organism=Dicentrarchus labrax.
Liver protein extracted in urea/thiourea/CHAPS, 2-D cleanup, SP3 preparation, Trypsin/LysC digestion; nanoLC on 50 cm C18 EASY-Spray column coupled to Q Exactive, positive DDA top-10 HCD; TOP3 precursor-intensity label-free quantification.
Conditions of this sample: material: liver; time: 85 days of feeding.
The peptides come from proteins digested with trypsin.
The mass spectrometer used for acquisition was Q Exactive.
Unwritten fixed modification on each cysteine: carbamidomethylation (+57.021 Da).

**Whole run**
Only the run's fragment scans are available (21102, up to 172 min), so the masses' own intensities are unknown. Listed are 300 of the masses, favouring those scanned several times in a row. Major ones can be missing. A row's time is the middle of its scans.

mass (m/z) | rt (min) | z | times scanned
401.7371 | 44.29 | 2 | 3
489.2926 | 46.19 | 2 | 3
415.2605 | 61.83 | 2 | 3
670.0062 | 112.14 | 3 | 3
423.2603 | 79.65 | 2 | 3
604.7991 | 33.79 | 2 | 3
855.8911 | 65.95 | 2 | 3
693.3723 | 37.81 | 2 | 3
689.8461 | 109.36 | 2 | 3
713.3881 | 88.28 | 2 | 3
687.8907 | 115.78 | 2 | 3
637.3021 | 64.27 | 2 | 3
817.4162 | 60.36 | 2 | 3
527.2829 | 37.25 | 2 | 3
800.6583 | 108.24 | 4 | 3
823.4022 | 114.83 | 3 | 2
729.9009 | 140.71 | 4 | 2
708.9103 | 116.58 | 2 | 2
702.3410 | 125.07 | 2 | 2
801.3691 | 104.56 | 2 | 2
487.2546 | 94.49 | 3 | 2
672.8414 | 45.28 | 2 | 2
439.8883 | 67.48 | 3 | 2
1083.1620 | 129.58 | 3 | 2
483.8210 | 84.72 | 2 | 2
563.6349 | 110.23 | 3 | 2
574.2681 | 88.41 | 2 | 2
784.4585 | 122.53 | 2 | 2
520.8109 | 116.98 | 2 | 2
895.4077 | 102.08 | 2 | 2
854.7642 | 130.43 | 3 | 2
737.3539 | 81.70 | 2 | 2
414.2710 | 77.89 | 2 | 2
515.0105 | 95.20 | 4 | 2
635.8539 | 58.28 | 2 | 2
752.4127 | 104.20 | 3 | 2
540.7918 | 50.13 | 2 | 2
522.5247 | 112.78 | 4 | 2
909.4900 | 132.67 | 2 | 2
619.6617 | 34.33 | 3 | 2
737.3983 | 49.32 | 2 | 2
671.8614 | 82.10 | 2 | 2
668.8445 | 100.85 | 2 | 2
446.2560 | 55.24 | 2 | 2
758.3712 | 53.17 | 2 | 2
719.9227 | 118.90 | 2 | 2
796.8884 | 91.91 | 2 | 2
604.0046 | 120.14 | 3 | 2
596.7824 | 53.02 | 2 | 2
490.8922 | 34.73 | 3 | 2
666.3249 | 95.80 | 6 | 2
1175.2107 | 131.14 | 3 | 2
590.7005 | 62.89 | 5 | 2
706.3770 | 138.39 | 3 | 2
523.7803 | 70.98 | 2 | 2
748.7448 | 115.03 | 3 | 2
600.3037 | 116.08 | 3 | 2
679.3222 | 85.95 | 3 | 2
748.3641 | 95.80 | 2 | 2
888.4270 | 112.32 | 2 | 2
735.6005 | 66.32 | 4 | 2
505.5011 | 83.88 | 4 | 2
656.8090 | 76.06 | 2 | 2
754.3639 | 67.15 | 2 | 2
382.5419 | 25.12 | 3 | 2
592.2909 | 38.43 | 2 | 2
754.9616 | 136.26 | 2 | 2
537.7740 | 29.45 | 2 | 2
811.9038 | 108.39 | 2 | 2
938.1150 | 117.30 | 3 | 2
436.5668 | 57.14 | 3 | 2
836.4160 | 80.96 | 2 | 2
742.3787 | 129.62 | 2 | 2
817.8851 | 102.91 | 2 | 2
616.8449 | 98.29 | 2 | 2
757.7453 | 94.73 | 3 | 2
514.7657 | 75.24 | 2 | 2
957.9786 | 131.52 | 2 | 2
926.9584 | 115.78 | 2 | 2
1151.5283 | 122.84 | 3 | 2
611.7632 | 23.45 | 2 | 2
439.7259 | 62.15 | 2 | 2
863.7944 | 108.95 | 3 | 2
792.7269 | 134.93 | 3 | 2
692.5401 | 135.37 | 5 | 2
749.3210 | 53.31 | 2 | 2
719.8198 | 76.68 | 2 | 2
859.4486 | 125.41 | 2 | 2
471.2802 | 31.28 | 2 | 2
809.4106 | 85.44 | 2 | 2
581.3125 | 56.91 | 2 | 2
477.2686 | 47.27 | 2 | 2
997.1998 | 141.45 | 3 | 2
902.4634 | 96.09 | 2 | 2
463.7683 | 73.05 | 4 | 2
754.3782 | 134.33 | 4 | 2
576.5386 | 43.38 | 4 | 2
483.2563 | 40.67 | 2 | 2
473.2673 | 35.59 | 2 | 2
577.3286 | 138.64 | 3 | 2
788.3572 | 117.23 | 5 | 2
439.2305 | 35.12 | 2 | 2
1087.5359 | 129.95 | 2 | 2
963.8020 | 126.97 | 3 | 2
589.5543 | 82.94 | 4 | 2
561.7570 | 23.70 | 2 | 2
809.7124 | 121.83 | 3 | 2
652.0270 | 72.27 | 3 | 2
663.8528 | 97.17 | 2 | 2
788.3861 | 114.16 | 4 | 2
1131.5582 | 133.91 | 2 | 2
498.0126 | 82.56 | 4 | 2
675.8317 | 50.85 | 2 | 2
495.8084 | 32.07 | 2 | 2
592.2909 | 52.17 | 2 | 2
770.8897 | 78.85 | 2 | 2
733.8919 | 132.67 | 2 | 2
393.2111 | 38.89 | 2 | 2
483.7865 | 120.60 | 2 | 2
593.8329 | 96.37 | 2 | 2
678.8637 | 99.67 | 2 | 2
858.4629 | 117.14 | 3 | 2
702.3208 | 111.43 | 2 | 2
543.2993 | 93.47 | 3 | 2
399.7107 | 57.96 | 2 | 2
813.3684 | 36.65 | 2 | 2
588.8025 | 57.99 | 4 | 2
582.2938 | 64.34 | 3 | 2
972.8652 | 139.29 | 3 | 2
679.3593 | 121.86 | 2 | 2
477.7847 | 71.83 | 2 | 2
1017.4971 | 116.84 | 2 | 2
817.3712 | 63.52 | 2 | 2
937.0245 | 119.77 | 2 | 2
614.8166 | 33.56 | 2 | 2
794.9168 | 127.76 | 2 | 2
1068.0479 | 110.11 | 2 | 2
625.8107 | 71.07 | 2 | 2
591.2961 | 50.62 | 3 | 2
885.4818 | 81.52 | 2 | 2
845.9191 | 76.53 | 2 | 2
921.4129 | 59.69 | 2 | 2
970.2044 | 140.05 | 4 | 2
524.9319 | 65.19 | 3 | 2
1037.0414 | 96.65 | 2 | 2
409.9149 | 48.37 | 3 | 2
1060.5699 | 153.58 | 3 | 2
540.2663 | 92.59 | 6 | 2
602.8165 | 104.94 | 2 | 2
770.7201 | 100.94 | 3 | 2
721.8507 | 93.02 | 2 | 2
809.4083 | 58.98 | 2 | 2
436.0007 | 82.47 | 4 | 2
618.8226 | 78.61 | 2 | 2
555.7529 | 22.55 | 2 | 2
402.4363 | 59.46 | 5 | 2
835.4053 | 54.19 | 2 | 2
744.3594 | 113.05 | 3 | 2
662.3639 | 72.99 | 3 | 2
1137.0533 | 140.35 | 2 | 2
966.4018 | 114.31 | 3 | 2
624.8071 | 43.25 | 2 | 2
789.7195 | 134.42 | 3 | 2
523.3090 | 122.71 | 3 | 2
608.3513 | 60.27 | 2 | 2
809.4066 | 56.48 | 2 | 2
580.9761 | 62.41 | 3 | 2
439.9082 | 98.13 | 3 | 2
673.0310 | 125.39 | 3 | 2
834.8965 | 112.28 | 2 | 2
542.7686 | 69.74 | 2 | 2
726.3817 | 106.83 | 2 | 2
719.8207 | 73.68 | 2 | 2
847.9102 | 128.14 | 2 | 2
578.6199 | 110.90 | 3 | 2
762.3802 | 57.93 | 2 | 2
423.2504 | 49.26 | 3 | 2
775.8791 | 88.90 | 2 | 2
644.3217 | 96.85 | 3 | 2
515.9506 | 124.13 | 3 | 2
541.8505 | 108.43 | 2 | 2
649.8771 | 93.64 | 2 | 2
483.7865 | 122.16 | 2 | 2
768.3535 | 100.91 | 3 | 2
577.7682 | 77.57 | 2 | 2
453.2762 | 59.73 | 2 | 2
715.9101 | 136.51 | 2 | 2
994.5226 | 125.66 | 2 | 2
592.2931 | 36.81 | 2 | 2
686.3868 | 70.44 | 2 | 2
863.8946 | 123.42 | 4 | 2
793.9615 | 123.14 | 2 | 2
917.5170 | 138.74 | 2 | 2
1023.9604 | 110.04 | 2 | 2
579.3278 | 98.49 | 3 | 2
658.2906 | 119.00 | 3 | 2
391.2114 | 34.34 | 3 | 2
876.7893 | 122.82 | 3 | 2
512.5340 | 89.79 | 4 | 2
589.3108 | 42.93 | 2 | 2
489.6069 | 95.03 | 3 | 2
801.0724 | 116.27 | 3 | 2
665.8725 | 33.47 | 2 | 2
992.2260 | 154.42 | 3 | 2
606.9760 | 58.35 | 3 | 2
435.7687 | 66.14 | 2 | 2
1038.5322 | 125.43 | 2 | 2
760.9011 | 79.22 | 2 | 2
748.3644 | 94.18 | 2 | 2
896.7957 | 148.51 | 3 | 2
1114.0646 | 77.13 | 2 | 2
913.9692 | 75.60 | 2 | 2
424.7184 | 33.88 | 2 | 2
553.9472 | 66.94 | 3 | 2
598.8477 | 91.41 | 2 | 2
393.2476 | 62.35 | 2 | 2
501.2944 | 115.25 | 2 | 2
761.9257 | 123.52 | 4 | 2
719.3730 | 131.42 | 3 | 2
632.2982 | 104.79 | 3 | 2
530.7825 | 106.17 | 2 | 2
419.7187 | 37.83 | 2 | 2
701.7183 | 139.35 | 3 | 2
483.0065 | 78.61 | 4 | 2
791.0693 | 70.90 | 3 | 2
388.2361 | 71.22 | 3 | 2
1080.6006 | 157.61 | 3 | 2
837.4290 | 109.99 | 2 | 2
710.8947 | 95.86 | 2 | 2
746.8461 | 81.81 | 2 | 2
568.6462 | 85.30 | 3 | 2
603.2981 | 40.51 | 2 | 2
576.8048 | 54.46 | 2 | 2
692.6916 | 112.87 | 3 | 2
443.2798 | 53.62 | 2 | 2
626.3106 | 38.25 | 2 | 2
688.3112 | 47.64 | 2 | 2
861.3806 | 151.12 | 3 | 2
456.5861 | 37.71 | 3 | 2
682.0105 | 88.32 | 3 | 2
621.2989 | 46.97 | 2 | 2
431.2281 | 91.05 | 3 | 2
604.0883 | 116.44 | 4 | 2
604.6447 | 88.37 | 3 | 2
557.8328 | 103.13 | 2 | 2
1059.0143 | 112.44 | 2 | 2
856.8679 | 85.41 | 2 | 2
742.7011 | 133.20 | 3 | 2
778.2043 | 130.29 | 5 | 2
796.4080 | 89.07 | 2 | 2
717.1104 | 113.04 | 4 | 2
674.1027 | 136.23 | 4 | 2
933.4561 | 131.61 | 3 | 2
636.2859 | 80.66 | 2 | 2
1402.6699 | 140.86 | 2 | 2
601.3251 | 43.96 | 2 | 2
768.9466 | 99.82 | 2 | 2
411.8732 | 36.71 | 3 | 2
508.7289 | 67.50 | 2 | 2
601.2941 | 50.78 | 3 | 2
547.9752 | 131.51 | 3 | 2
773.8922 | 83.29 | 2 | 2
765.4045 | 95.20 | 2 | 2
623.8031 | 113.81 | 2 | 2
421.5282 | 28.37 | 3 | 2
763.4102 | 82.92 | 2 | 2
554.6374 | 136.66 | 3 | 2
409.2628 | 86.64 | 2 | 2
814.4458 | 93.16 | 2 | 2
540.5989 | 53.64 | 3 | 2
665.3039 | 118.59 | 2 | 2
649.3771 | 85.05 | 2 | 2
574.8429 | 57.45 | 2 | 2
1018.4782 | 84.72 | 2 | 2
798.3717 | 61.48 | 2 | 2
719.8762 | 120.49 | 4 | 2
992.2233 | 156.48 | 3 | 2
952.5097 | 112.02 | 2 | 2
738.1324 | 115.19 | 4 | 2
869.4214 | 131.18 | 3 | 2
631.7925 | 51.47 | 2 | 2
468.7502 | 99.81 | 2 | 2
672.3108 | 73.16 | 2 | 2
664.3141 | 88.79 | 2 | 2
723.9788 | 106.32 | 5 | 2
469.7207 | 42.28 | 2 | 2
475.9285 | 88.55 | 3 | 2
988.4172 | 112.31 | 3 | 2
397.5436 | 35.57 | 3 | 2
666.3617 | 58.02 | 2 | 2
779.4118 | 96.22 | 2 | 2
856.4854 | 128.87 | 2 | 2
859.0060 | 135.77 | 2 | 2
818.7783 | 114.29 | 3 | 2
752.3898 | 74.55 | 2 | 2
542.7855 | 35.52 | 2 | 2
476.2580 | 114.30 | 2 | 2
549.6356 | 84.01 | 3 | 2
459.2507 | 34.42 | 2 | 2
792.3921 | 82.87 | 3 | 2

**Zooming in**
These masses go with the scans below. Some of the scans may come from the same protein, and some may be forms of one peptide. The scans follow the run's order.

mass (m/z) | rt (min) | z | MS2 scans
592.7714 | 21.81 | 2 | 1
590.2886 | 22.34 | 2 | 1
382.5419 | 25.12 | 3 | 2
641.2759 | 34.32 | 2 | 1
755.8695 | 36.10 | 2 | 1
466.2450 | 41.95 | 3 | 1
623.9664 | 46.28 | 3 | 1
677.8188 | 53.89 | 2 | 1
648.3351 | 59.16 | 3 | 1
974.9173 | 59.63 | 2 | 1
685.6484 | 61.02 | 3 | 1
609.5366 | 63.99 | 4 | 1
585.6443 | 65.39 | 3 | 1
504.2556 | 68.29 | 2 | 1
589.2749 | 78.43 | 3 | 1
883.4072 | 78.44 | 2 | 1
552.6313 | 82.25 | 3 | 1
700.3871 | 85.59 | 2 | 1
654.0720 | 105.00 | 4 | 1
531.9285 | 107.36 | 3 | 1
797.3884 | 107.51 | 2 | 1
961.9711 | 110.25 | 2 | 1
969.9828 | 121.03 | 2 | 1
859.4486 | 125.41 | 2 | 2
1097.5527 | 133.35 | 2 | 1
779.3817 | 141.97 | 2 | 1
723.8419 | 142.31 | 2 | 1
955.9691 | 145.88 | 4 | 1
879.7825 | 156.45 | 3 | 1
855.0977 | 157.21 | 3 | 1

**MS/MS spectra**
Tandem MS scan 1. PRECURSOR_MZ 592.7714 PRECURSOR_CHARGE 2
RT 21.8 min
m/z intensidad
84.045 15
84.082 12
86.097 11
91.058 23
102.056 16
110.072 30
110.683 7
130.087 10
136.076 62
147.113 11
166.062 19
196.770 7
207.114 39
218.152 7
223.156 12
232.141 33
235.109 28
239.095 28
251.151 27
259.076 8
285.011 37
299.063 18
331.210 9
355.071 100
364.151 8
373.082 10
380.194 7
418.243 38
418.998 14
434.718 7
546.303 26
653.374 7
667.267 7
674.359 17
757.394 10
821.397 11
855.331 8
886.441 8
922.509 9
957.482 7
Possible identities:
1. YAEM(+15.99)QQSVGR, probability 99%
Source protein: 'Keratin, type II cytoskeletal 8' (KRT8, E6ZFH1)
Marked peaks: [(84.045, "E-H2O immonium"), (102.056, "E immonium"), (136.076, "Y immonium"), (207.114, "a2"), (232.141, "y2"), (235.109, "b2"), (331.210, "y3"), (364.151, "b3"), (418.243, "y4"), (546.303, "y5"), (674.359, "y6"), (757.394, "y7-CH4SO"), (821.397, "y7"), (886.441, "y8-CH4SO"), (957.482, "y9-CH4SO")]

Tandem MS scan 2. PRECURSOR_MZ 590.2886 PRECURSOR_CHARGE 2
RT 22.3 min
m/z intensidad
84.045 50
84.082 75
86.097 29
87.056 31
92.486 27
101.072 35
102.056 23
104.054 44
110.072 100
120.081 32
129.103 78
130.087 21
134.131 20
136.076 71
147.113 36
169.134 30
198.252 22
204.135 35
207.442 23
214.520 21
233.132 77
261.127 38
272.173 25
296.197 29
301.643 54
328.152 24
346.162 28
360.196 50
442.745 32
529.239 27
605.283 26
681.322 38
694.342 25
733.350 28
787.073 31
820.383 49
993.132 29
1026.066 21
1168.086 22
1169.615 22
Possible identities:
1. M(+15.99)LVSGAASGQDK, probability 90%
Source protein: Talin 2a (tln2a, A0A8C4IQ23)
Marked peaks: [(84.045, "Q-NH3 immonium"), (84.082, "K-NH3 immonium"), (86.097, "L/I immonium"), (101.072, "Q immonium"), (104.054, "M immonium"), (129.103, "y1-H2O"), (130.087, "y1-NH3"), (147.113, "y1"), (233.132, "a2"), (261.127, "b2"), (296.197, "b3-CH4SO"), (360.196, "b3"), (605.283, "y6"), (733.350, "b8"), (820.383, "y9")]

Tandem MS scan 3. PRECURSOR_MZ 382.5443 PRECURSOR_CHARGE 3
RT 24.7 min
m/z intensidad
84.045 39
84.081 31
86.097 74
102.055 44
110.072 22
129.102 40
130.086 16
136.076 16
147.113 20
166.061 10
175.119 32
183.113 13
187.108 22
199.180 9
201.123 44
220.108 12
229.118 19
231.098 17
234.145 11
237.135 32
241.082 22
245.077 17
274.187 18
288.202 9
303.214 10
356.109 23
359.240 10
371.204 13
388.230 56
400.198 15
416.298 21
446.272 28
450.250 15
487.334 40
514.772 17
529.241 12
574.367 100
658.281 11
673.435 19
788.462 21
Possible identities:
1. VEEDVSALRK, probability 99%
Source protein: Annexin (anxa3b, A0A8C4DGW2)
Marked peaks: [(84.045, "E-H2O immonium"), (84.081, "K-NH3 immonium"), (86.097, "L/I immonium"), (102.055, "E immonium"), (129.102, "y1-H2O"), (130.086, "y1-NH3"), (147.113, "y1"), (187.108, "VS internal"), (201.123, "a2"), (229.118, "b2"), (245.077, "ED internal"), (303.214, "y2"), (416.298, "y3"), (450.250, "y8-H2O²⁺"), (487.334, "y4"), (514.772, "y9-H2O²⁺"), (574.367, "y5"), (673.435, "y6"), (788.462, "y7")]

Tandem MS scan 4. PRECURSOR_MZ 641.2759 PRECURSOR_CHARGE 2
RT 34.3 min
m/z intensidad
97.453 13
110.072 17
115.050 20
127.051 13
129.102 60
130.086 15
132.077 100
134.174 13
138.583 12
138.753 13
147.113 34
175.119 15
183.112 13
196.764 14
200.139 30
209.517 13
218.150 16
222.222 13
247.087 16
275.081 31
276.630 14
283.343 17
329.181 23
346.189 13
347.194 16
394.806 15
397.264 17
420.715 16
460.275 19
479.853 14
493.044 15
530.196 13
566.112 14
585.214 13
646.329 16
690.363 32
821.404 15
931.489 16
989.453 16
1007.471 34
Possible identities:
1. NCGEMTEIEAK, probability 99%
Source protein: Talin 2a (tln2a, A0A8C4IQ23)
Marked peaks: [(129.102, "y1-H2O"), (130.086, "y1-NH3"), (147.113, "y1"), (200.139, "y2-H2O"), (218.150, "y2"), (247.087, "a2"), (275.081, "b2"), (329.181, "y3-H2O"), (347.194, "y3"), (460.275, "y4"), (690.363, "y6"), (821.404, "y7"), (989.453, "y9-H2O"), (1007.471, "y9")]

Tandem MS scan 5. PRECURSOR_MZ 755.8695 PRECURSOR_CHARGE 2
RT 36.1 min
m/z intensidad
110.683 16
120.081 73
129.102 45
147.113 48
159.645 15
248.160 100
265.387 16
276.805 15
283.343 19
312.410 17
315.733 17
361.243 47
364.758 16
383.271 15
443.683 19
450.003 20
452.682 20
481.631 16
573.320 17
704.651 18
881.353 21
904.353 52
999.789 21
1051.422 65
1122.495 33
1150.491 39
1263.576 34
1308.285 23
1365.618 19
Possible identities:
1. RNECENTFVLTK, probability 90%
Source protein: 'Keratin, type II cytoskeletal 8' (KRT8, E6ZFH1)
Marked peaks: [(120.081, "F immonium"), (129.102, "y1-H2O"), (147.113, "y1"), (248.160, "y2"), (361.243, "y3"), (452.682, "b7²⁺"), (904.353, "b7"), (1051.422, "b8"), (1122.495, "a9"), (1150.491, "b9"), (1263.576, "b10")]

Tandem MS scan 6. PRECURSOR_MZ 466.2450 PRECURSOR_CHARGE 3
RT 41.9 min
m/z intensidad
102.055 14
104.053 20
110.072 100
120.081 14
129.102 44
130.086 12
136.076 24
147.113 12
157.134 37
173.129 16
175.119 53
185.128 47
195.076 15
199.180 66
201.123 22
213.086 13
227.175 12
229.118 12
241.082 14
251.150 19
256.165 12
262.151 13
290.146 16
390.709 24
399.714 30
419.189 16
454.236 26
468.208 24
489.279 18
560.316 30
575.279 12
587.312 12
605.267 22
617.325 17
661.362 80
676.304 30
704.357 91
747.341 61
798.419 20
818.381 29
Possible identities:
1. QEDIIHTANLSR, probability 99%
Source protein: Talin 2a (tln2a, A0A8C4IQ23)
Marked peaks: [(102.055, "E immonium"), (110.072, "H immonium"), (175.119, "y1"), (241.082, "b2-NH3"), (262.151, "y2"), (390.709, "y7-H2O²⁺"), (399.714, "y7²⁺"), (468.208, "b4-H2O"), (489.279, "y4"), (560.316, "y5"), (661.362, "y6"), (798.419, "y7")]
Probably mixed in: LAAAWEDR (2+), giving b2 185.128, b3 256.165, y2 290.146, y3 419.189, y4 605.267, y5 676.304, y6 747.341, y7 818.381

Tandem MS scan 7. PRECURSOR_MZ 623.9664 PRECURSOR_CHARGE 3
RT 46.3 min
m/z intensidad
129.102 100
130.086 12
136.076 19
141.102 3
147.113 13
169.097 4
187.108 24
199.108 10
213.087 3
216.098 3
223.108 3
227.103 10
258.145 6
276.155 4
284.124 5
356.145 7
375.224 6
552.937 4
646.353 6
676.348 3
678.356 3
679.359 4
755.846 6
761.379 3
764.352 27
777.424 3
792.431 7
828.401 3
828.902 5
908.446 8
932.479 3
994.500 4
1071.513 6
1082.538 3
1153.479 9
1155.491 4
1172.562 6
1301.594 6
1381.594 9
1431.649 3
Possible identities:
1. DVKPEETYFDRDVEK, probability 99%
Source protein: Hydroxymethylglutaryl-CoA synthase (hmgcs1, A0A8P4K822)
Marked peaks: [(129.102, "y1-H2O"), (130.086, "y1-NH3"), (136.076, "Y immonium"), (147.113, "y1"), (187.108, "a2"), (199.108, "PE-CO internal"), (227.103, "PE internal"), (258.145, "y2-H2O"), (276.155, "y2"), (356.145, "PEE internal"), (375.224, "y3"), (646.353, "y5"), (755.846, "y12-NH3²⁺"), (761.379, "y6"), (764.352, "y12²⁺"), (828.401, "y13²⁺"), (828.902, "y13²⁺ M+1"), (908.446, "y7"), (1071.513, "y8"), (1172.562, "y9"), (1301.594, "y10")]

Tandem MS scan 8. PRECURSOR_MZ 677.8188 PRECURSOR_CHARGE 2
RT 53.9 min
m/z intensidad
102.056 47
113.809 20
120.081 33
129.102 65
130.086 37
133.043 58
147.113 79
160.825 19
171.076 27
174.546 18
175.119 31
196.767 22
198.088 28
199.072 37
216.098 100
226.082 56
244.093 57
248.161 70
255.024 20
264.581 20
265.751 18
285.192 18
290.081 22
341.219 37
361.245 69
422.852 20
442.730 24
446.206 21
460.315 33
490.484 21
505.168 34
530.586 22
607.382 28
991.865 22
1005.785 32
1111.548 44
Against scan 5, the neutral mass is about 156.10 Da lighter. Shared peaks include that scan's y1, y2 and y3.
Possible identities:
1. NECENTFVLTK, probability 99%
Source protein: 'Keratin, type II cytoskeletal 8' (KRT8, E6ZFH1)
Marked peaks: [(102.056, "E immonium"), (120.081, "F immonium"), (129.102, "y1-H2O"), (130.086, "y1-NH3"), (133.043, "C(cam) immonium"), (147.113, "y1"), (216.098, "a2"), (226.082, "b2-H2O"), (244.093, "b2"), (248.161, "y2"), (290.081, "EC internal"), (361.245, "y3"), (460.315, "y4"), (505.168, "CENT internal"), (607.382, "y5"), (1111.548, "y9")]

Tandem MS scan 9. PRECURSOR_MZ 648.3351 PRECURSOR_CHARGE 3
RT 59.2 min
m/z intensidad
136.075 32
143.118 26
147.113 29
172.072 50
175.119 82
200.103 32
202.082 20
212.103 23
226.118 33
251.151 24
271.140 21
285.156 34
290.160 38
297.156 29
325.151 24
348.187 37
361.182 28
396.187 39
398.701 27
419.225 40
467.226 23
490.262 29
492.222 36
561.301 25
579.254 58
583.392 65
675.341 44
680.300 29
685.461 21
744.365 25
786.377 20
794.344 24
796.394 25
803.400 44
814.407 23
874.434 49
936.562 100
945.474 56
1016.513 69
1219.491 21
Possible identities:
1. QAAAAATQTIAAAQNAAASNK, probability 99%
Source protein: Talin 2a (tln2a, A0A8C4IQ23)
Marked peaks: [(147.113, "y1"), (200.103, "b2"), (202.082, "SN internal"), (271.140, "b3"), (325.151, "b4-NH3"), (348.187, "y3"), (396.187, "b5-NH3"), (419.225, "y4"), (467.226, "b6-NH3"), (490.262, "y5"), (561.301, "y6"), (675.341, "y7"), (786.377, "y8-NH3"), (796.394, "b9-H2O"), (803.400, "y8"), (814.407, "b9"), (874.434, "y9"), (945.474, "y10"), (1016.513, "y11")]
Probably mixed in: NGIGIHMYTCNTSMADR (3+), giving b2 172.072, y1 175.119, b3 285.156, y3 361.182, y4 492.222, y5 579.254, y6 680.300, y7 794.344

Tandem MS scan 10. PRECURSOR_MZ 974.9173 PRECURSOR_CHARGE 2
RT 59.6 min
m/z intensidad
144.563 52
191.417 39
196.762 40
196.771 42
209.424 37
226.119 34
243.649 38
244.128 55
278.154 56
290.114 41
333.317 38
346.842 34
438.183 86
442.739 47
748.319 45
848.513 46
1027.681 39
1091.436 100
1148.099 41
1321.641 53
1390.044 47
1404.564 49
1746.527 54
Possible identities:
1. EATDKGQQPDMFYCMK, probability 90%
Source protein: alanine transaminase (gpt, A0A8C4HGV0)
Marked peaks: [(278.154, "y2"), (438.183, "y3"), (748.319, "y5"), (1091.436, "y8"), (1404.564, "y11")]

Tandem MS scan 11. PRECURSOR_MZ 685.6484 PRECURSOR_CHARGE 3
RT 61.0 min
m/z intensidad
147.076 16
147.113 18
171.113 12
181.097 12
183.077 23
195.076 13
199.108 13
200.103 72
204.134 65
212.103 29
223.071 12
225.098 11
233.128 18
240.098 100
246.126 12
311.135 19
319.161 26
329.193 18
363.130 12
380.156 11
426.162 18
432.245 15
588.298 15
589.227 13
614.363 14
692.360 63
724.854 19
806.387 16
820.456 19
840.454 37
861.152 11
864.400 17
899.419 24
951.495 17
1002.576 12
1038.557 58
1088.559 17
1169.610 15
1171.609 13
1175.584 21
Possible identities:
1. EQADYCLSHMKPYLDGK, probability 99%
Source protein: Spectrin alpha chain, non-erythrocytic 1 (sptan1, A0A8C4ER16)
Marked peaks: [(147.113, "y1"), (200.103, "QA internal"), (204.134, "y2"), (225.098, "SH internal"), (240.098, "b2-H2O"), (311.135, "b3-H2O"), (319.161, "y3"), (426.162, "b4-H2O"), (432.245, "y4"), (588.298, "y10²⁺"), (589.227, "b5-H2O"), (692.360, "y6"), (724.854, "y12²⁺"), (806.387, "y13²⁺"), (820.456, "y7"), (899.419, "y15²⁺"), (951.495, "y8"), (1088.559, "y9"), (1175.584, "y10")]

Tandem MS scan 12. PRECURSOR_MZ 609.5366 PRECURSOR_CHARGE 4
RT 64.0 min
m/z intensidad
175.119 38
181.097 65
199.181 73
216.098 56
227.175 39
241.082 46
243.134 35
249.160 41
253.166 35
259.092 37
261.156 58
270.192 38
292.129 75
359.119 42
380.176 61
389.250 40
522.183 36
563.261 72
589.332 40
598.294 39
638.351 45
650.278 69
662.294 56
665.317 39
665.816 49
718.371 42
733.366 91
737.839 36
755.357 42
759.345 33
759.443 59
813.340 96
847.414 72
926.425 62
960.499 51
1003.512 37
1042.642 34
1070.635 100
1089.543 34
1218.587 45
Possible identities:
1. YKNEDYIYQEELEEAEKNK, probability 99%
Source protein: NADPH--cytochrome P450 reductase (POR, A0A8C4E776)
Marked peaks: [(261.156, "y2"), (359.119, "NED internal"), (389.250, "y3"), (522.183, "NEDY internal"), (589.332, "y5"), (650.278, "b5"), (665.317, "y11-NH3²⁺"), (665.816, "y11-NH3²⁺ M+1"), (718.371, "y6"), (755.357, "y12²⁺"), (813.340, "b6"), (847.414, "y7"), (926.425, "b7"), (960.499, "y8"), (1089.543, "y9"), (1218.587, "y10")]

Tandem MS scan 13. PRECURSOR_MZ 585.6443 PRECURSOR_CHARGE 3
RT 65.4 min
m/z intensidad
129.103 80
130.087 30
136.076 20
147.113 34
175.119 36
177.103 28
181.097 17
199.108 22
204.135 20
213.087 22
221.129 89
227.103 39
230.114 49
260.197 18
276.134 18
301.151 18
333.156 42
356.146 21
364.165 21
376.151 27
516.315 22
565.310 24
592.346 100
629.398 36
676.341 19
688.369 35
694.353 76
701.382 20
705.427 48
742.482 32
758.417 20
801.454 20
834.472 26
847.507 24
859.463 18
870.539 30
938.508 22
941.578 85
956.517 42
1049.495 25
Possible identities:
1. LAAHTAEPEEIGFQIK at M+1, probability 90%
Source protein: Talin 2a (tln2a, A0A8C4IQ23)
Marked peaks: [(129.103, "y1-H2O"), (130.087, "y1-NH3"), (147.113, "y1"), (260.197, "y2"), (333.156, "GFQ internal"), (356.146, "EPE internal"), (565.310, "b6"), (592.346, "y5"), (676.341, "b7-H2O"), (694.353, "b7"), (705.427, "y6"), (834.472, "y7"), (1049.495, "b10")]

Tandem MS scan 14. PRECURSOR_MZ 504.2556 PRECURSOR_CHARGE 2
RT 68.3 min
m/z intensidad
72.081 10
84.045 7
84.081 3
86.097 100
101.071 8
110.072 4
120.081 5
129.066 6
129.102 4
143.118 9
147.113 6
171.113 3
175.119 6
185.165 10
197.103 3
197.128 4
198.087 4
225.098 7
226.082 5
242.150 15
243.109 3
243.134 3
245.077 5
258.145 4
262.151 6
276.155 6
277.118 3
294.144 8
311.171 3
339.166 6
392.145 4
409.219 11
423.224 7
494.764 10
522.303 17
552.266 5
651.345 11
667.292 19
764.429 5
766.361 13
Possible identities:
1. AGLVDEFEK, probability 99%
Source protein: a variant or close relative of ATP synthase subunit d, mitochondrial (atp5pd, A0A8P4KGJ6)
Marked peaks: [(72.081, "V immonium"), (84.045, "E-H2O immonium"), (84.081, "K-NH3 immonium"), (86.097, "L/I immonium"), (101.071, "a2"), (120.081, "F immonium"), (129.066, "b2"), (129.102, "y1-H2O"), (143.118, "GL-CO internal"), (147.113, "y1"), (171.113, "GL internal"), (242.150, "b3"), (245.077, "DE internal"), (258.145, "y2-H2O"), (276.155, "y2"), (277.118, "EF internal"), (392.145, "DEF internal"), (423.224, "y3"), (552.266, "y4"), (667.292, "y5"), (766.361, "y6")]
Probably mixed in: QNLELFSR (2+), giving y1 175.119, b2 243.109, y2 262.151, y3 409.219, y4 522.303, y5 651.345, y6 764.429

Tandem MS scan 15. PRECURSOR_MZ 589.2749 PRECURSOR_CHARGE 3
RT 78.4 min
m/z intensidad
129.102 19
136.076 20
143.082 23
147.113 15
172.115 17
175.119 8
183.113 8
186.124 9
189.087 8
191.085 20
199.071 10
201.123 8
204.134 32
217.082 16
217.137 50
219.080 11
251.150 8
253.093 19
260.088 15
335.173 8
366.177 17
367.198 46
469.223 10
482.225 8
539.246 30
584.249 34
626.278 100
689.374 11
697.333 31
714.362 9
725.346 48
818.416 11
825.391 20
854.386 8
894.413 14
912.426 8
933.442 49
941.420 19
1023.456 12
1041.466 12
Possible identities:
1. SMIHDLQSEVSGDYGK, probability 99%
Source protein: Annexin (anxa3b, A0A8C4DGW2)
Marked peaks: [(129.102, "y1-H2O"), (136.076, "Y immonium"), (147.113, "y1"), (186.124, "y2-H2O"), (189.087, "SE-CO internal"), (191.085, "a2"), (199.071, "SE-H2O internal"), (204.134, "y2"), (217.082, "SE internal"), (219.080, "b2"), (251.150, "IH internal"), (253.093, "HD internal"), (260.088, "SGD internal"), (366.177, "IHD internal"), (367.198, "y3"), (469.223, "b4"), (482.225, "y4"), (539.246, "y5"), (584.249, "b5"), (626.278, "y6"), (697.333, "b6"), (725.346, "y7"), (825.391, "b7"), (854.386, "y8"), (894.413, "b8-H2O"), (912.426, "b8"), (941.420, "y9"), (1023.456, "b9-H2O"), (1041.466, "b9")]

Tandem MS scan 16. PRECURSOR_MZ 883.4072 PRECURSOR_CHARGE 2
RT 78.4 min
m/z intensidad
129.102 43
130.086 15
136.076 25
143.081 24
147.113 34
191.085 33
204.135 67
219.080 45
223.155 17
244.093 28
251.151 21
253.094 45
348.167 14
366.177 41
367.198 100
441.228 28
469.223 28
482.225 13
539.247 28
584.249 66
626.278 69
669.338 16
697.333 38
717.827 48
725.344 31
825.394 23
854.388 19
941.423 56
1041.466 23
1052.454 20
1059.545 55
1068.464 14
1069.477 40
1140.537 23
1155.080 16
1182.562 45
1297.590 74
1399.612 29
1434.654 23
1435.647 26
Same neutral mass as scan 15, at another charge and at about the same time. The peaks in common include scan 15's y2, y3, y4, y5, y6, y7, y8 and y9.
Possible identities:
1. SMIHDLQSEVSGDYGK, probability 99%
Source protein: Annexin (anxa3b, A0A8C4DGW2)
Marked peaks: [(129.102, "y1-H2O"), (130.086, "y1-NH3"), (136.076, "Y immonium"), (147.113, "y1"), (191.085, "a2"), (204.135, "y2"), (219.080, "b2"), (223.155, "IH-CO internal"), (251.151, "IH internal"), (253.094, "HD internal"), (366.177, "IHD internal"), (367.198, "y3"), (441.228, "a4"), (469.223, "b4"), (482.225, "y4"), (539.247, "y5"), (584.249, "b5"), (626.278, "y6"), (669.338, "a6"), (697.333, "b6"), (717.827, "y13²⁺"), (725.344, "y7"), (825.394, "b7"), (854.388, "y8"), (941.423, "y9"), (1041.466, "b9"), (1052.454, "y10-NH3"), (1069.477, "y10"), (1140.537, "b10"), (1182.562, "y11"), (1297.590, "y12"), (1399.612, "b13"), (1434.654, "y13"), (1435.647, "y13 M+1")]

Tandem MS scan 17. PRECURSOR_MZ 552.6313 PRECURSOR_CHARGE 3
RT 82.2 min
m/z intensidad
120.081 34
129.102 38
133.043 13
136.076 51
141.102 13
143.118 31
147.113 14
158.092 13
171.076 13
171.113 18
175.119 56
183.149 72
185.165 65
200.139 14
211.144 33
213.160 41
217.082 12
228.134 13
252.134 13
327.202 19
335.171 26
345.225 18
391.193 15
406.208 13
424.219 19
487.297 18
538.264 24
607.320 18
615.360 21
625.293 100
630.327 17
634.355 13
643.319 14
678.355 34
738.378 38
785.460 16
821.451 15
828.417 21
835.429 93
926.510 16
Possible identities:
1. VLNAPPGTAPISFSER, probability 99%
Source protein: Alanine--glyoxylate aminotransferase (A0A8C4I0Z6)
Marked peaks: [(120.081, "F immonium"), (158.092, "y1-NH3"), (175.119, "y1"), (183.149, "PI-CO internal"), (185.165, "a2"), (200.139, "LN-CO internal"), (211.144, "PI internal"), (213.160, "b2"), (217.082, "SE internal"), (228.134, "LN internal"), (252.134, "PPG internal"), (327.202, "b3"), (391.193, "y3"), (424.219, "PPGTA internal"), (538.264, "y4"), (625.293, "y5"), (738.378, "y6"), (821.451, "b9"), (835.429, "y7")]

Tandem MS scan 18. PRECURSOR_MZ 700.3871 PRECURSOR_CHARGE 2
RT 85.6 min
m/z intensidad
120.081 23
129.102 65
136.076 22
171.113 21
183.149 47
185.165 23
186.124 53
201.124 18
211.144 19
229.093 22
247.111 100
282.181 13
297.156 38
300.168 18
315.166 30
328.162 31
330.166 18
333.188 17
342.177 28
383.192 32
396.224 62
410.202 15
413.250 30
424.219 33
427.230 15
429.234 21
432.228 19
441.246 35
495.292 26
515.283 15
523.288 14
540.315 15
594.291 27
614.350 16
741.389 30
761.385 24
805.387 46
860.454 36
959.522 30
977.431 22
Possible identities:
1. LGGNVVVSLEGKPM, probability 99%
Source protein: Cofilin 2 (muscle) (cfl2, A0A8P4KJ45)
Marked peaks: [(171.113, "b2"), (229.093, "GGN internal"), (247.111, "y2"), (297.156, "EGK-H2O internal"), (315.166, "EGK internal"), (328.162, "GGNV internal"), (330.166, "SLE internal"), (342.177, "b4"), (413.250, "a5"), (424.219, "b5-NH3"), (429.234, "VSLE internal"), (432.228, "y4"), (441.246, "b5"), (523.288, "b6-NH3"), (540.315, "b6"), (761.385, "y7"), (860.454, "y8"), (959.522, "y9")]

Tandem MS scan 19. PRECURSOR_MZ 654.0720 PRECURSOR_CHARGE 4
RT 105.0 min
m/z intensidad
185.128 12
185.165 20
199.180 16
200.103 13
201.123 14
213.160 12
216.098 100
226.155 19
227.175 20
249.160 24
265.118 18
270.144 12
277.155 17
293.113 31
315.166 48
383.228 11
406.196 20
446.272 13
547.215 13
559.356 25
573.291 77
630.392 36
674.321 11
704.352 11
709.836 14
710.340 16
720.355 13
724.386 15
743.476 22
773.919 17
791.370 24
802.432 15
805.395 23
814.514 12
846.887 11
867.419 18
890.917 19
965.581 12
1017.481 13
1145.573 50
Possible identities:
1. TNVLYELAQYASDPKDQENMRK, probability 90%
Source protein: NADPH--cytochrome P450 reductase (POR, A0A8C4E776)
Marked peaks: [(185.128, "LA internal"), (185.165, "VL-CO internal"), (200.103, "AQ internal"), (213.160, "VL internal"), (216.098, "b2"), (226.155, "PK internal"), (249.160, "LY-CO internal"), (265.118, "YE-CO internal"), (277.155, "LY internal"), (293.113, "YE internal"), (315.166, "b3"), (406.196, "LYE internal"), (573.291, "y9²⁺"), (674.321, "y11²⁺"), (709.836, "y12²⁺"), (710.340, "y12²⁺ M+1"), (720.355, "b6"), (791.370, "y13²⁺"), (805.395, "y6"), (846.887, "y14-NH3²⁺"), (890.917, "y15²⁺"), (1145.573, "y9")]

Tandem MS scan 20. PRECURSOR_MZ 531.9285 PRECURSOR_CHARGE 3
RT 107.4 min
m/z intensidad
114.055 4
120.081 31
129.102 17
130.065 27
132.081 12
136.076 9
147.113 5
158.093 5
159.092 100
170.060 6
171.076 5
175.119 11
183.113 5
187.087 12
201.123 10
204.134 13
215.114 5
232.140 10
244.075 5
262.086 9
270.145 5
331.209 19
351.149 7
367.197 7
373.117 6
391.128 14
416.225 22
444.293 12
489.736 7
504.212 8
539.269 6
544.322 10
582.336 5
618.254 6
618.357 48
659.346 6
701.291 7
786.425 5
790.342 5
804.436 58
Possible identities:
1. CTELNTAWSSLVGR, probability 99%
Source protein: Spectrin alpha chain, non-erythrocytic 1 (sptan1, A0A8C4ER16)
Marked peaks: [(158.093, "y1-NH3"), (159.092, "W immonium"), (175.119, "y1"), (183.113, "SL-H2O internal"), (201.123, "SL internal"), (215.114, "y2-NH3"), (232.140, "y2"), (244.075, "b2-H2O"), (262.086, "b2"), (331.209, "y3"), (373.117, "b3-H2O"), (391.128, "b3"), (444.293, "y4"), (504.212, "b4"), (618.254, "b5"), (618.357, "y6"), (701.291, "b6-H2O"), (786.425, "y7-H2O"), (790.342, "b7"), (804.436, "y7")]

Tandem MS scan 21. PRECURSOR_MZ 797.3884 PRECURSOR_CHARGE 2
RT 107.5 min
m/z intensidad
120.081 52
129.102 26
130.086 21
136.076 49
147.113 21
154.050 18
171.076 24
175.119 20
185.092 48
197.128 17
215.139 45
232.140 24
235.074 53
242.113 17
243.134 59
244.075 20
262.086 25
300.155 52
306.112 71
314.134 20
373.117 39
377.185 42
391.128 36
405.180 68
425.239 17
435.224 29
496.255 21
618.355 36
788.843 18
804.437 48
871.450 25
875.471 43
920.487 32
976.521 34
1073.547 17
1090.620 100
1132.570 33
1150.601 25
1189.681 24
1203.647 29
The same neutral mass as scan 20, at another charge and at about the same time. Recurring here: that scan's b2, b3, y1, y2, y6 and y7.
Possible identities:
1. CTELNTAWSSLVGR, probability 99%
Source protein: Spectrin alpha chain, non-erythrocytic 1 (sptan1, A0A8C4ER16)
Marked peaks: [(175.119, "y1"), (232.140, "y2"), (244.075, "b2-H2O"), (262.086, "b2"), (373.117, "b3-H2O"), (391.128, "b3"), (618.355, "y6"), (804.437, "y7"), (875.471, "y8"), (976.521, "y9"), (1203.647, "y11")]

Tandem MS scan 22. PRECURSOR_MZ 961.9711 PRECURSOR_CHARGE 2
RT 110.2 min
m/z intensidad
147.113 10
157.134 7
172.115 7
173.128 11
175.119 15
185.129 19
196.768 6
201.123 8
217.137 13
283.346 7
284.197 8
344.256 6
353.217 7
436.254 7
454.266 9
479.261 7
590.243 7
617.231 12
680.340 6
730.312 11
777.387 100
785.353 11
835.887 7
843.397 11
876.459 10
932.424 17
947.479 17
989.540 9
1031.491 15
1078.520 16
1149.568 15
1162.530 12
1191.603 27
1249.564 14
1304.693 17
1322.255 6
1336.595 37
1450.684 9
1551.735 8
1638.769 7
Possible identities:
1. MLEETGICLVPGSGFGQK, probability 90%
Source protein: alanine transaminase (gpt, A0A8C4HGV0)
Marked peaks: [(147.113, "y1"), (217.137, "a2"), (479.261, "y4"), (680.340, "y7"), (777.387, "y8"), (876.459, "y9"), (989.540, "y10"), (1149.568, "y11")]

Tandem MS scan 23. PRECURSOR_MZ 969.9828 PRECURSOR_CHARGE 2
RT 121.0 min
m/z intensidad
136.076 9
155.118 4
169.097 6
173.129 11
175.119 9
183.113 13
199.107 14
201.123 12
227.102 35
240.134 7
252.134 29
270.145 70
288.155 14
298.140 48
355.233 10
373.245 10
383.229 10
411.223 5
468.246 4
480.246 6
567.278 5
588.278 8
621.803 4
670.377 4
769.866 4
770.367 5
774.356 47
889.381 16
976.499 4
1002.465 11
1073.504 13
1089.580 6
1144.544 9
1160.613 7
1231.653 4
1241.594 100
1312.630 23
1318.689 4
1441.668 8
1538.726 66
Possible identities:
1. LSSLPEAPAAIDWSYYR, probability 99%
Source protein: a variant or close relative of ATP synthase subunit d, mitochondrial (atp5pd, A0A8P4KGJ6)
Marked peaks: [(136.076, "Y immonium"), (169.097, "AP internal"), (173.129, "a2"), (175.119, "y1"), (183.113, "b2-H2O"), (199.107, "PE-CO internal"), (201.123, "b2"), (227.102, "PE internal"), (240.134, "APA internal"), (270.145, "b3-H2O"), (288.155, "b3"), (298.140, "PEA internal"), (383.229, "b4-H2O"), (411.223, "LPEA internal"), (468.246, "PAAID internal"), (588.278, "y4"), (769.866, "y13²⁺"), (770.367, "y13²⁺ M+1"), (774.356, "y5"), (889.381, "y6"), (1002.465, "y7"), (1073.504, "y8"), (1144.544, "y9"), (1241.594, "y10"), (1312.630, "y11"), (1441.668, "y12"), (1538.726, "y13")]

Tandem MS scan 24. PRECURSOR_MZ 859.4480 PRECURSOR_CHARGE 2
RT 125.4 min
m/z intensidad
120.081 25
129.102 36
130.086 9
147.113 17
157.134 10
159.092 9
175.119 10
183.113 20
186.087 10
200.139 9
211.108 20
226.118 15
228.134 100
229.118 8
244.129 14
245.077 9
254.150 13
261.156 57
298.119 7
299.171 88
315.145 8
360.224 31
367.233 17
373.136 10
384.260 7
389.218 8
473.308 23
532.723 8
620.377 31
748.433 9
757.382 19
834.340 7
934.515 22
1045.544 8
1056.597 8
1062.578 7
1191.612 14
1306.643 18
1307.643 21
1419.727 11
Possible identities:
1. LNALDEQWQFLVNK, probability 99%
Source protein: Spectrin alpha chain, non-erythrocytic 1 (sptan1, A0A8C4ER16)
Marked peaks: [(120.081, "F immonium"), (129.102, "y1-H2O"), (130.086, "y1-NH3"), (147.113, "y1"), (159.092, "W immonium"), (186.087, "NA internal"), (200.139, "a2"), (211.108, "b2-NH3"), (228.134, "b2"), (229.118, "LD internal"), (244.129, "y2-NH3"), (245.077, "DE internal"), (261.156, "y2"), (299.171, "b3"), (315.145, "QW internal"), (360.224, "y3"), (373.136, "DEQ internal"), (389.218, "QFL internal"), (473.308, "y4"), (620.377, "y5"), (748.433, "y6"), (934.515, "y7"), (1045.544, "y8-NH3"), (1062.578, "y8"), (1191.612, "y9"), (1306.643, "y10"), (1307.643, "y10 M+1"), (1419.727, "y11")]

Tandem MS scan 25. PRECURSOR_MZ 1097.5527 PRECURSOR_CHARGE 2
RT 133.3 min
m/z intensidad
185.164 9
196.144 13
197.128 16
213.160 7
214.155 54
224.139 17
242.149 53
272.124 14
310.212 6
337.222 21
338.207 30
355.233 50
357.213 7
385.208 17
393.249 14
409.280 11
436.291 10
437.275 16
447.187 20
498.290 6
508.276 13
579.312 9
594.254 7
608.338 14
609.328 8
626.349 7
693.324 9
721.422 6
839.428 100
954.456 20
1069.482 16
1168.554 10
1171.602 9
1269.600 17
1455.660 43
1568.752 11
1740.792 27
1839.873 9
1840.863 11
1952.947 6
Possible identities:
1. QILVGDIGETVDDPYADFVK, probability 99%
Source protein: Cofilin 2 (muscle) (cfl2, A0A8P4KJ45)
Marked peaks: [(185.164, "LV-CO internal"), (213.160, "LV internal"), (214.155, "a2"), (224.139, "b2-H2O"), (242.149, "b2"), (272.124, "VGD internal"), (337.222, "b3-H2O"), (338.207, "b3-NH3"), (355.233, "b3"), (385.208, "LVGD internal"), (393.249, "y3"), (436.291, "b4-H2O"), (437.275, "b4-NH3"), (447.187, "DPYA internal"), (508.276, "y4"), (579.312, "y5"), (594.254, "PYADF internal"), (608.338, "b6-H2O"), (609.328, "b6-NH3"), (626.349, "b6"), (693.324, "PYADFV internal"), (721.422, "b7-H2O"), (839.428, "y7"), (954.456, "y8"), (1069.482, "y9"), (1168.554, "y10"), (1269.600, "y11"), (1455.660, "y13"), (1568.752, "y14"), (1740.792, "y16"), (1839.873, "y17"), (1840.863, "y17 M+1"), (1952.947, "y18")]

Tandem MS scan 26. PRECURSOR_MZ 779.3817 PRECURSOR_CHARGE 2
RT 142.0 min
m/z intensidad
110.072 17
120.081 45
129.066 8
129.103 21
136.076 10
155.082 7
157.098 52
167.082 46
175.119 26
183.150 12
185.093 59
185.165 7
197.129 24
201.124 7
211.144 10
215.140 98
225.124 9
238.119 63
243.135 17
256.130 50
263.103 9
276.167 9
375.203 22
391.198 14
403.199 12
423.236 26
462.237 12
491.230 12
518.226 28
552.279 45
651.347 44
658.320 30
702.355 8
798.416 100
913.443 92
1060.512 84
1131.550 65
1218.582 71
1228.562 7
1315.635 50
Possible identities:
1. ELPSAFDFVEFTR, probability 99%
Source protein: Spectrin alpha chain, non-erythrocytic 1 (sptan1, A0A8C4ER16)
Marked peaks: [(120.081, "F immonium"), (157.098, "PS-CO internal"), (167.082, "PS-H2O internal"), (175.119, "y1"), (183.150, "LP-CO internal"), (185.093, "PS internal"), (211.144, "LP internal"), (215.140, "a2"), (225.124, "b2-H2O"), (238.119, "PSA-H2O internal"), (243.135, "b2"), (256.130, "PSA internal"), (263.103, "FD internal"), (276.167, "y2"), (391.198, "y6-NH3²⁺"), (403.199, "PSAF internal"), (423.236, "y3"), (518.226, "PSAFD internal"), (552.279, "y4"), (651.347, "y5"), (658.320, "y11²⁺"), (798.416, "y6"), (913.443, "y7"), (1060.512, "y8"), (1131.550, "y9"), (1218.582, "y10"), (1315.635, "y11")]

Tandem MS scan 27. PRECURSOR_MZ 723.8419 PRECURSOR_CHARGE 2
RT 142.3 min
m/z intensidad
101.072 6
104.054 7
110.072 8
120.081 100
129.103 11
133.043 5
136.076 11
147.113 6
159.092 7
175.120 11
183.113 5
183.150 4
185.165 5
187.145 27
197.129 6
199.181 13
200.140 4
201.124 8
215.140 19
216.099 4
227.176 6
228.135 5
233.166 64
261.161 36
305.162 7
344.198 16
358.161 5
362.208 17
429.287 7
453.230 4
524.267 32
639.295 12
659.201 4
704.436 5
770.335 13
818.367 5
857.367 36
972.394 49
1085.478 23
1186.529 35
Possible identities:
1. LFTPEQYEEYK, probability 45%
Source protein: Protein FAM221A (A0A8P4G1M6), if the peptide is right
Marked peaks: [(101.072, "Q immonium"), (120.081, "F immonium"), (129.103, "y1-H2O"), (136.076, "Y immonium"), (147.113, "y1"), (233.166, "a2"), (261.161, "b2"), (344.198, "b3-H2O"), (362.208, "b3"), (1085.478, "y8"), (1186.529, "y9")]

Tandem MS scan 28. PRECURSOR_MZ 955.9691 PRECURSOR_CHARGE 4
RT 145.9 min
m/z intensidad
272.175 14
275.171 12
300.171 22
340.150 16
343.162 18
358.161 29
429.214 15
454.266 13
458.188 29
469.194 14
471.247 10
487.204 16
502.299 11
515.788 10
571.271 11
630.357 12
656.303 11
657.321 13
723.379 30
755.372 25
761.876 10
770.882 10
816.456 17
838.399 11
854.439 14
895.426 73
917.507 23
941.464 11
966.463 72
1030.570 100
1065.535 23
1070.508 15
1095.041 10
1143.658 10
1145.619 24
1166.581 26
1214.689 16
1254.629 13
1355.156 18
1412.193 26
Possible identities:
1. NVEDIELWLYEVEGHLASDDYGKDLTSVQNLQK, probability 90%
Source protein: Spectrin alpha chain, non-erythrocytic 1 (sptan1, A0A8C4ER16)
Marked peaks: [(275.171, "y2"), (340.150, "EDI-H2O internal"), (343.162, "b3"), (358.161, "EDI internal"), (429.214, "ELW internal"), (458.188, "b4"), (471.247, "DIEL internal"), (487.204, "EDIE internal"), (502.299, "y4"), (571.271, "b5"), (630.357, "y5"), (816.456, "y7"), (917.507, "y8"), (941.464, "y17²⁺"), (1095.041, "y20²⁺"), (1145.619, "y10"), (1355.156, "y24²⁺")]

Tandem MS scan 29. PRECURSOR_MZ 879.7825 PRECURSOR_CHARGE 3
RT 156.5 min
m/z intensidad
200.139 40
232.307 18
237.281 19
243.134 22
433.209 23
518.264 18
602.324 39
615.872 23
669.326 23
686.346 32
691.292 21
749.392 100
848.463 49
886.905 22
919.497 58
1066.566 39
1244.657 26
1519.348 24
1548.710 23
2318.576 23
Possible identities:
1. NLPDFVSNELLEEAFAVFGQIER, probability 90%
Source protein: RRM domain-containing protein (A0A8C4DL25)
Marked peaks: [(200.139, "a2"), (243.134, "EL internal"), (602.324, "y5"), (669.326, "b6-NH3"), (686.346, "b6"), (749.392, "y6"), (848.463, "y7"), (919.497, "y8"), (1066.566, "y9")]

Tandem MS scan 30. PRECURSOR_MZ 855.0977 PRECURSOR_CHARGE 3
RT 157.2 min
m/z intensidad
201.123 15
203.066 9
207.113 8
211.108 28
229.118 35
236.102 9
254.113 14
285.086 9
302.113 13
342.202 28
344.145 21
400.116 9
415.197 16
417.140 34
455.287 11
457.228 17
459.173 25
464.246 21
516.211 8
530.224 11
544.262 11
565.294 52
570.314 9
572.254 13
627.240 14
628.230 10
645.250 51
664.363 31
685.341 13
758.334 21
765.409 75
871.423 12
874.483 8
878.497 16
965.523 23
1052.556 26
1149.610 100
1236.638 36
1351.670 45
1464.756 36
Possible identities:
1. (+42.01)-SVWDDLDLLLDSPSSLTVTSTTR, probability 99%
Source protein: Annexin (anxa3b, A0A8C4DGW2)
Marked peaks: [(201.123, "a2"), (203.066, "DS internal"), (211.108, "b2-H2O"), (229.118, "b2"), (302.113, "WD internal"), (342.202, "LDL internal"), (344.145, "DDL internal"), (415.197, "b3"), (417.140, "WDD internal"), (455.287, "LDLL internal"), (457.228, "DLDL internal"), (459.173, "DDLD internal"), (464.246, "y4"), (516.211, "VWDD internal"), (530.224, "b4"), (565.294, "y5"), (627.240, "b5-H2O"), (645.250, "b5"), (664.363, "y6"), (758.334, "b6"), (765.409, "y7"), (878.497, "y8"), (965.523, "y9"), (1052.556, "y10"), (1149.610, "y11"), (1236.638, "y12"), (1351.670, "y13"), (1464.756, "y14")]

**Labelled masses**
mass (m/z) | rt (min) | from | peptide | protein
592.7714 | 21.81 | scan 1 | YAEM(+15.99)QQSVGR | KRT8
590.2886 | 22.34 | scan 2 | M(+15.99)LVSGAASGQDK | tln2a
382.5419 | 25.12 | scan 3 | VEEDVSALRK | anxa3b
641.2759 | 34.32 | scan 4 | NCGEMTEIEAK | tln2a
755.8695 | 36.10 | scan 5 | RNECENTFVLTK | KRT8
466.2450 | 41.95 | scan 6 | QEDIIHTANLSR | tln2a
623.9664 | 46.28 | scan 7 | DVKPEETYFDRDVEK | hmgcs1
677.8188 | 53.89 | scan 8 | NECENTFVLTK | KRT8
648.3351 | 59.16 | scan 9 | QAAAAATQTIAAAQNAAASNK | tln2a
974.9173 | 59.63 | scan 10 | EATDKGQQPDMFYCMK | gpt
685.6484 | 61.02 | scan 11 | EQADYCLSHMKPYLDGK | sptan1
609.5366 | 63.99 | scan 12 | YKNEDYIYQEELEEAEKNK | POR
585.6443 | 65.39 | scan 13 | LAAHTAEPEEIGFQIK at M+1 | tln2a
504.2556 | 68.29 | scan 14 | AGLVDEFEK | a variant or close relative of atp5pd
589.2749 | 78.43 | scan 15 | SMIHDLQSEVSGDYGK | anxa3b
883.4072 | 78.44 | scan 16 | SMIHDLQSEVSGDYGK | anxa3b
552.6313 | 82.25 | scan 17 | VLNAPPGTAPISFSER | Alanine--glyoxylate aminotransferase (A0A8C4I0Z6)
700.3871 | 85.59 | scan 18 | LGGNVVVSLEGKPM | cfl2
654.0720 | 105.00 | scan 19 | TNVLYELAQYASDPKDQENMRK | POR
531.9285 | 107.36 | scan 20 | CTELNTAWSSLVGR | sptan1
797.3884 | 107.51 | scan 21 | CTELNTAWSSLVGR | sptan1
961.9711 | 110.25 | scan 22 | MLEETGICLVPGSGFGQK | gpt
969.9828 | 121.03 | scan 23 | LSSLPEAPAAIDWSYYR | a variant or close relative of atp5pd
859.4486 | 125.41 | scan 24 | LNALDEQWQFLVNK | sptan1
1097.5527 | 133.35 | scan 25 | QILVGDIGETVDDPYADFVK | cfl2
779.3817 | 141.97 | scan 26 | ELPSAFDFVEFTR | sptan1
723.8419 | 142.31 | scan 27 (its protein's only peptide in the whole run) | LFTPEQYEEYK (only a guess) | Protein FAM221A (A0A8P4G1M6), if the peptide is right (rests on one peptide)
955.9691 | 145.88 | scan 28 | NVEDIELWLYEVEGHLASDDYGKDLTSVQNLQK | sptan1
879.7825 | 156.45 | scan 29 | NLPDFVSNELLEEAFAVFGQIER | RRM domain-containing protein (A0A8C4DL25)
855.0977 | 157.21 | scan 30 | (+42.01)-SVWDDLDLLLDSPSSLTVTSTTR | anxa3b

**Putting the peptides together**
- Scans 1, 5 and 8: 3 peptides of 'Keratin, type II cytoskeletal 8' (KRT8, E6ZFH1). These scans cover residues 229-240 and 329-338 of its 557 residues.
- Scans 2, 4, 6, 9 and 13: 5 peptides of Talin 2a (tln2a, A0A8C4IQ23). These scans cover residues 308-318, 946-966, 1923-1938, 2053-2064 and 2219-2230 of its 2562 residues.
- Scans 3, 15, 16 and 30: 3 peptides of Annexin (anxa3b, A0A8C4DGW2). These scans cover residues 2-24, 35-44 and 154-169 of its 337 residues.
- Scans 10 and 22: 2 peptides of alanine transaminase (gpt, A0A8C4HGV0). These scans cover residues 504-537 of its 573 residues.
- Scans 11, 20, 21, 24, 26 and 28: 5 peptides of Spectrin alpha chain, non-erythrocytic 1 (sptan1, A0A8C4ER16). These scans cover residues 686-718, 1316-1329, 1640-1653, 2443-2459 and 2462-2474 of its 2479 residues.
- Scans 12 and 19: 2 peptides of NADPH--cytochrome P450 reductase (POR, A0A8C4E776). These scans cover residues 387-408 and 571-589 of its 681 residues.
- Scans 14 and 23: 2 peptides of ATP synthase subunit d, mitochondrial (atp5pd, A0A8P4KGJ6) or of its close relatives.
- Scans 18 and 25: 2 peptides of Cofilin 2 (muscle) (cfl2, A0A8P4KJ45). These scans cover residues 54-73 and 153-166 of its 166 residues.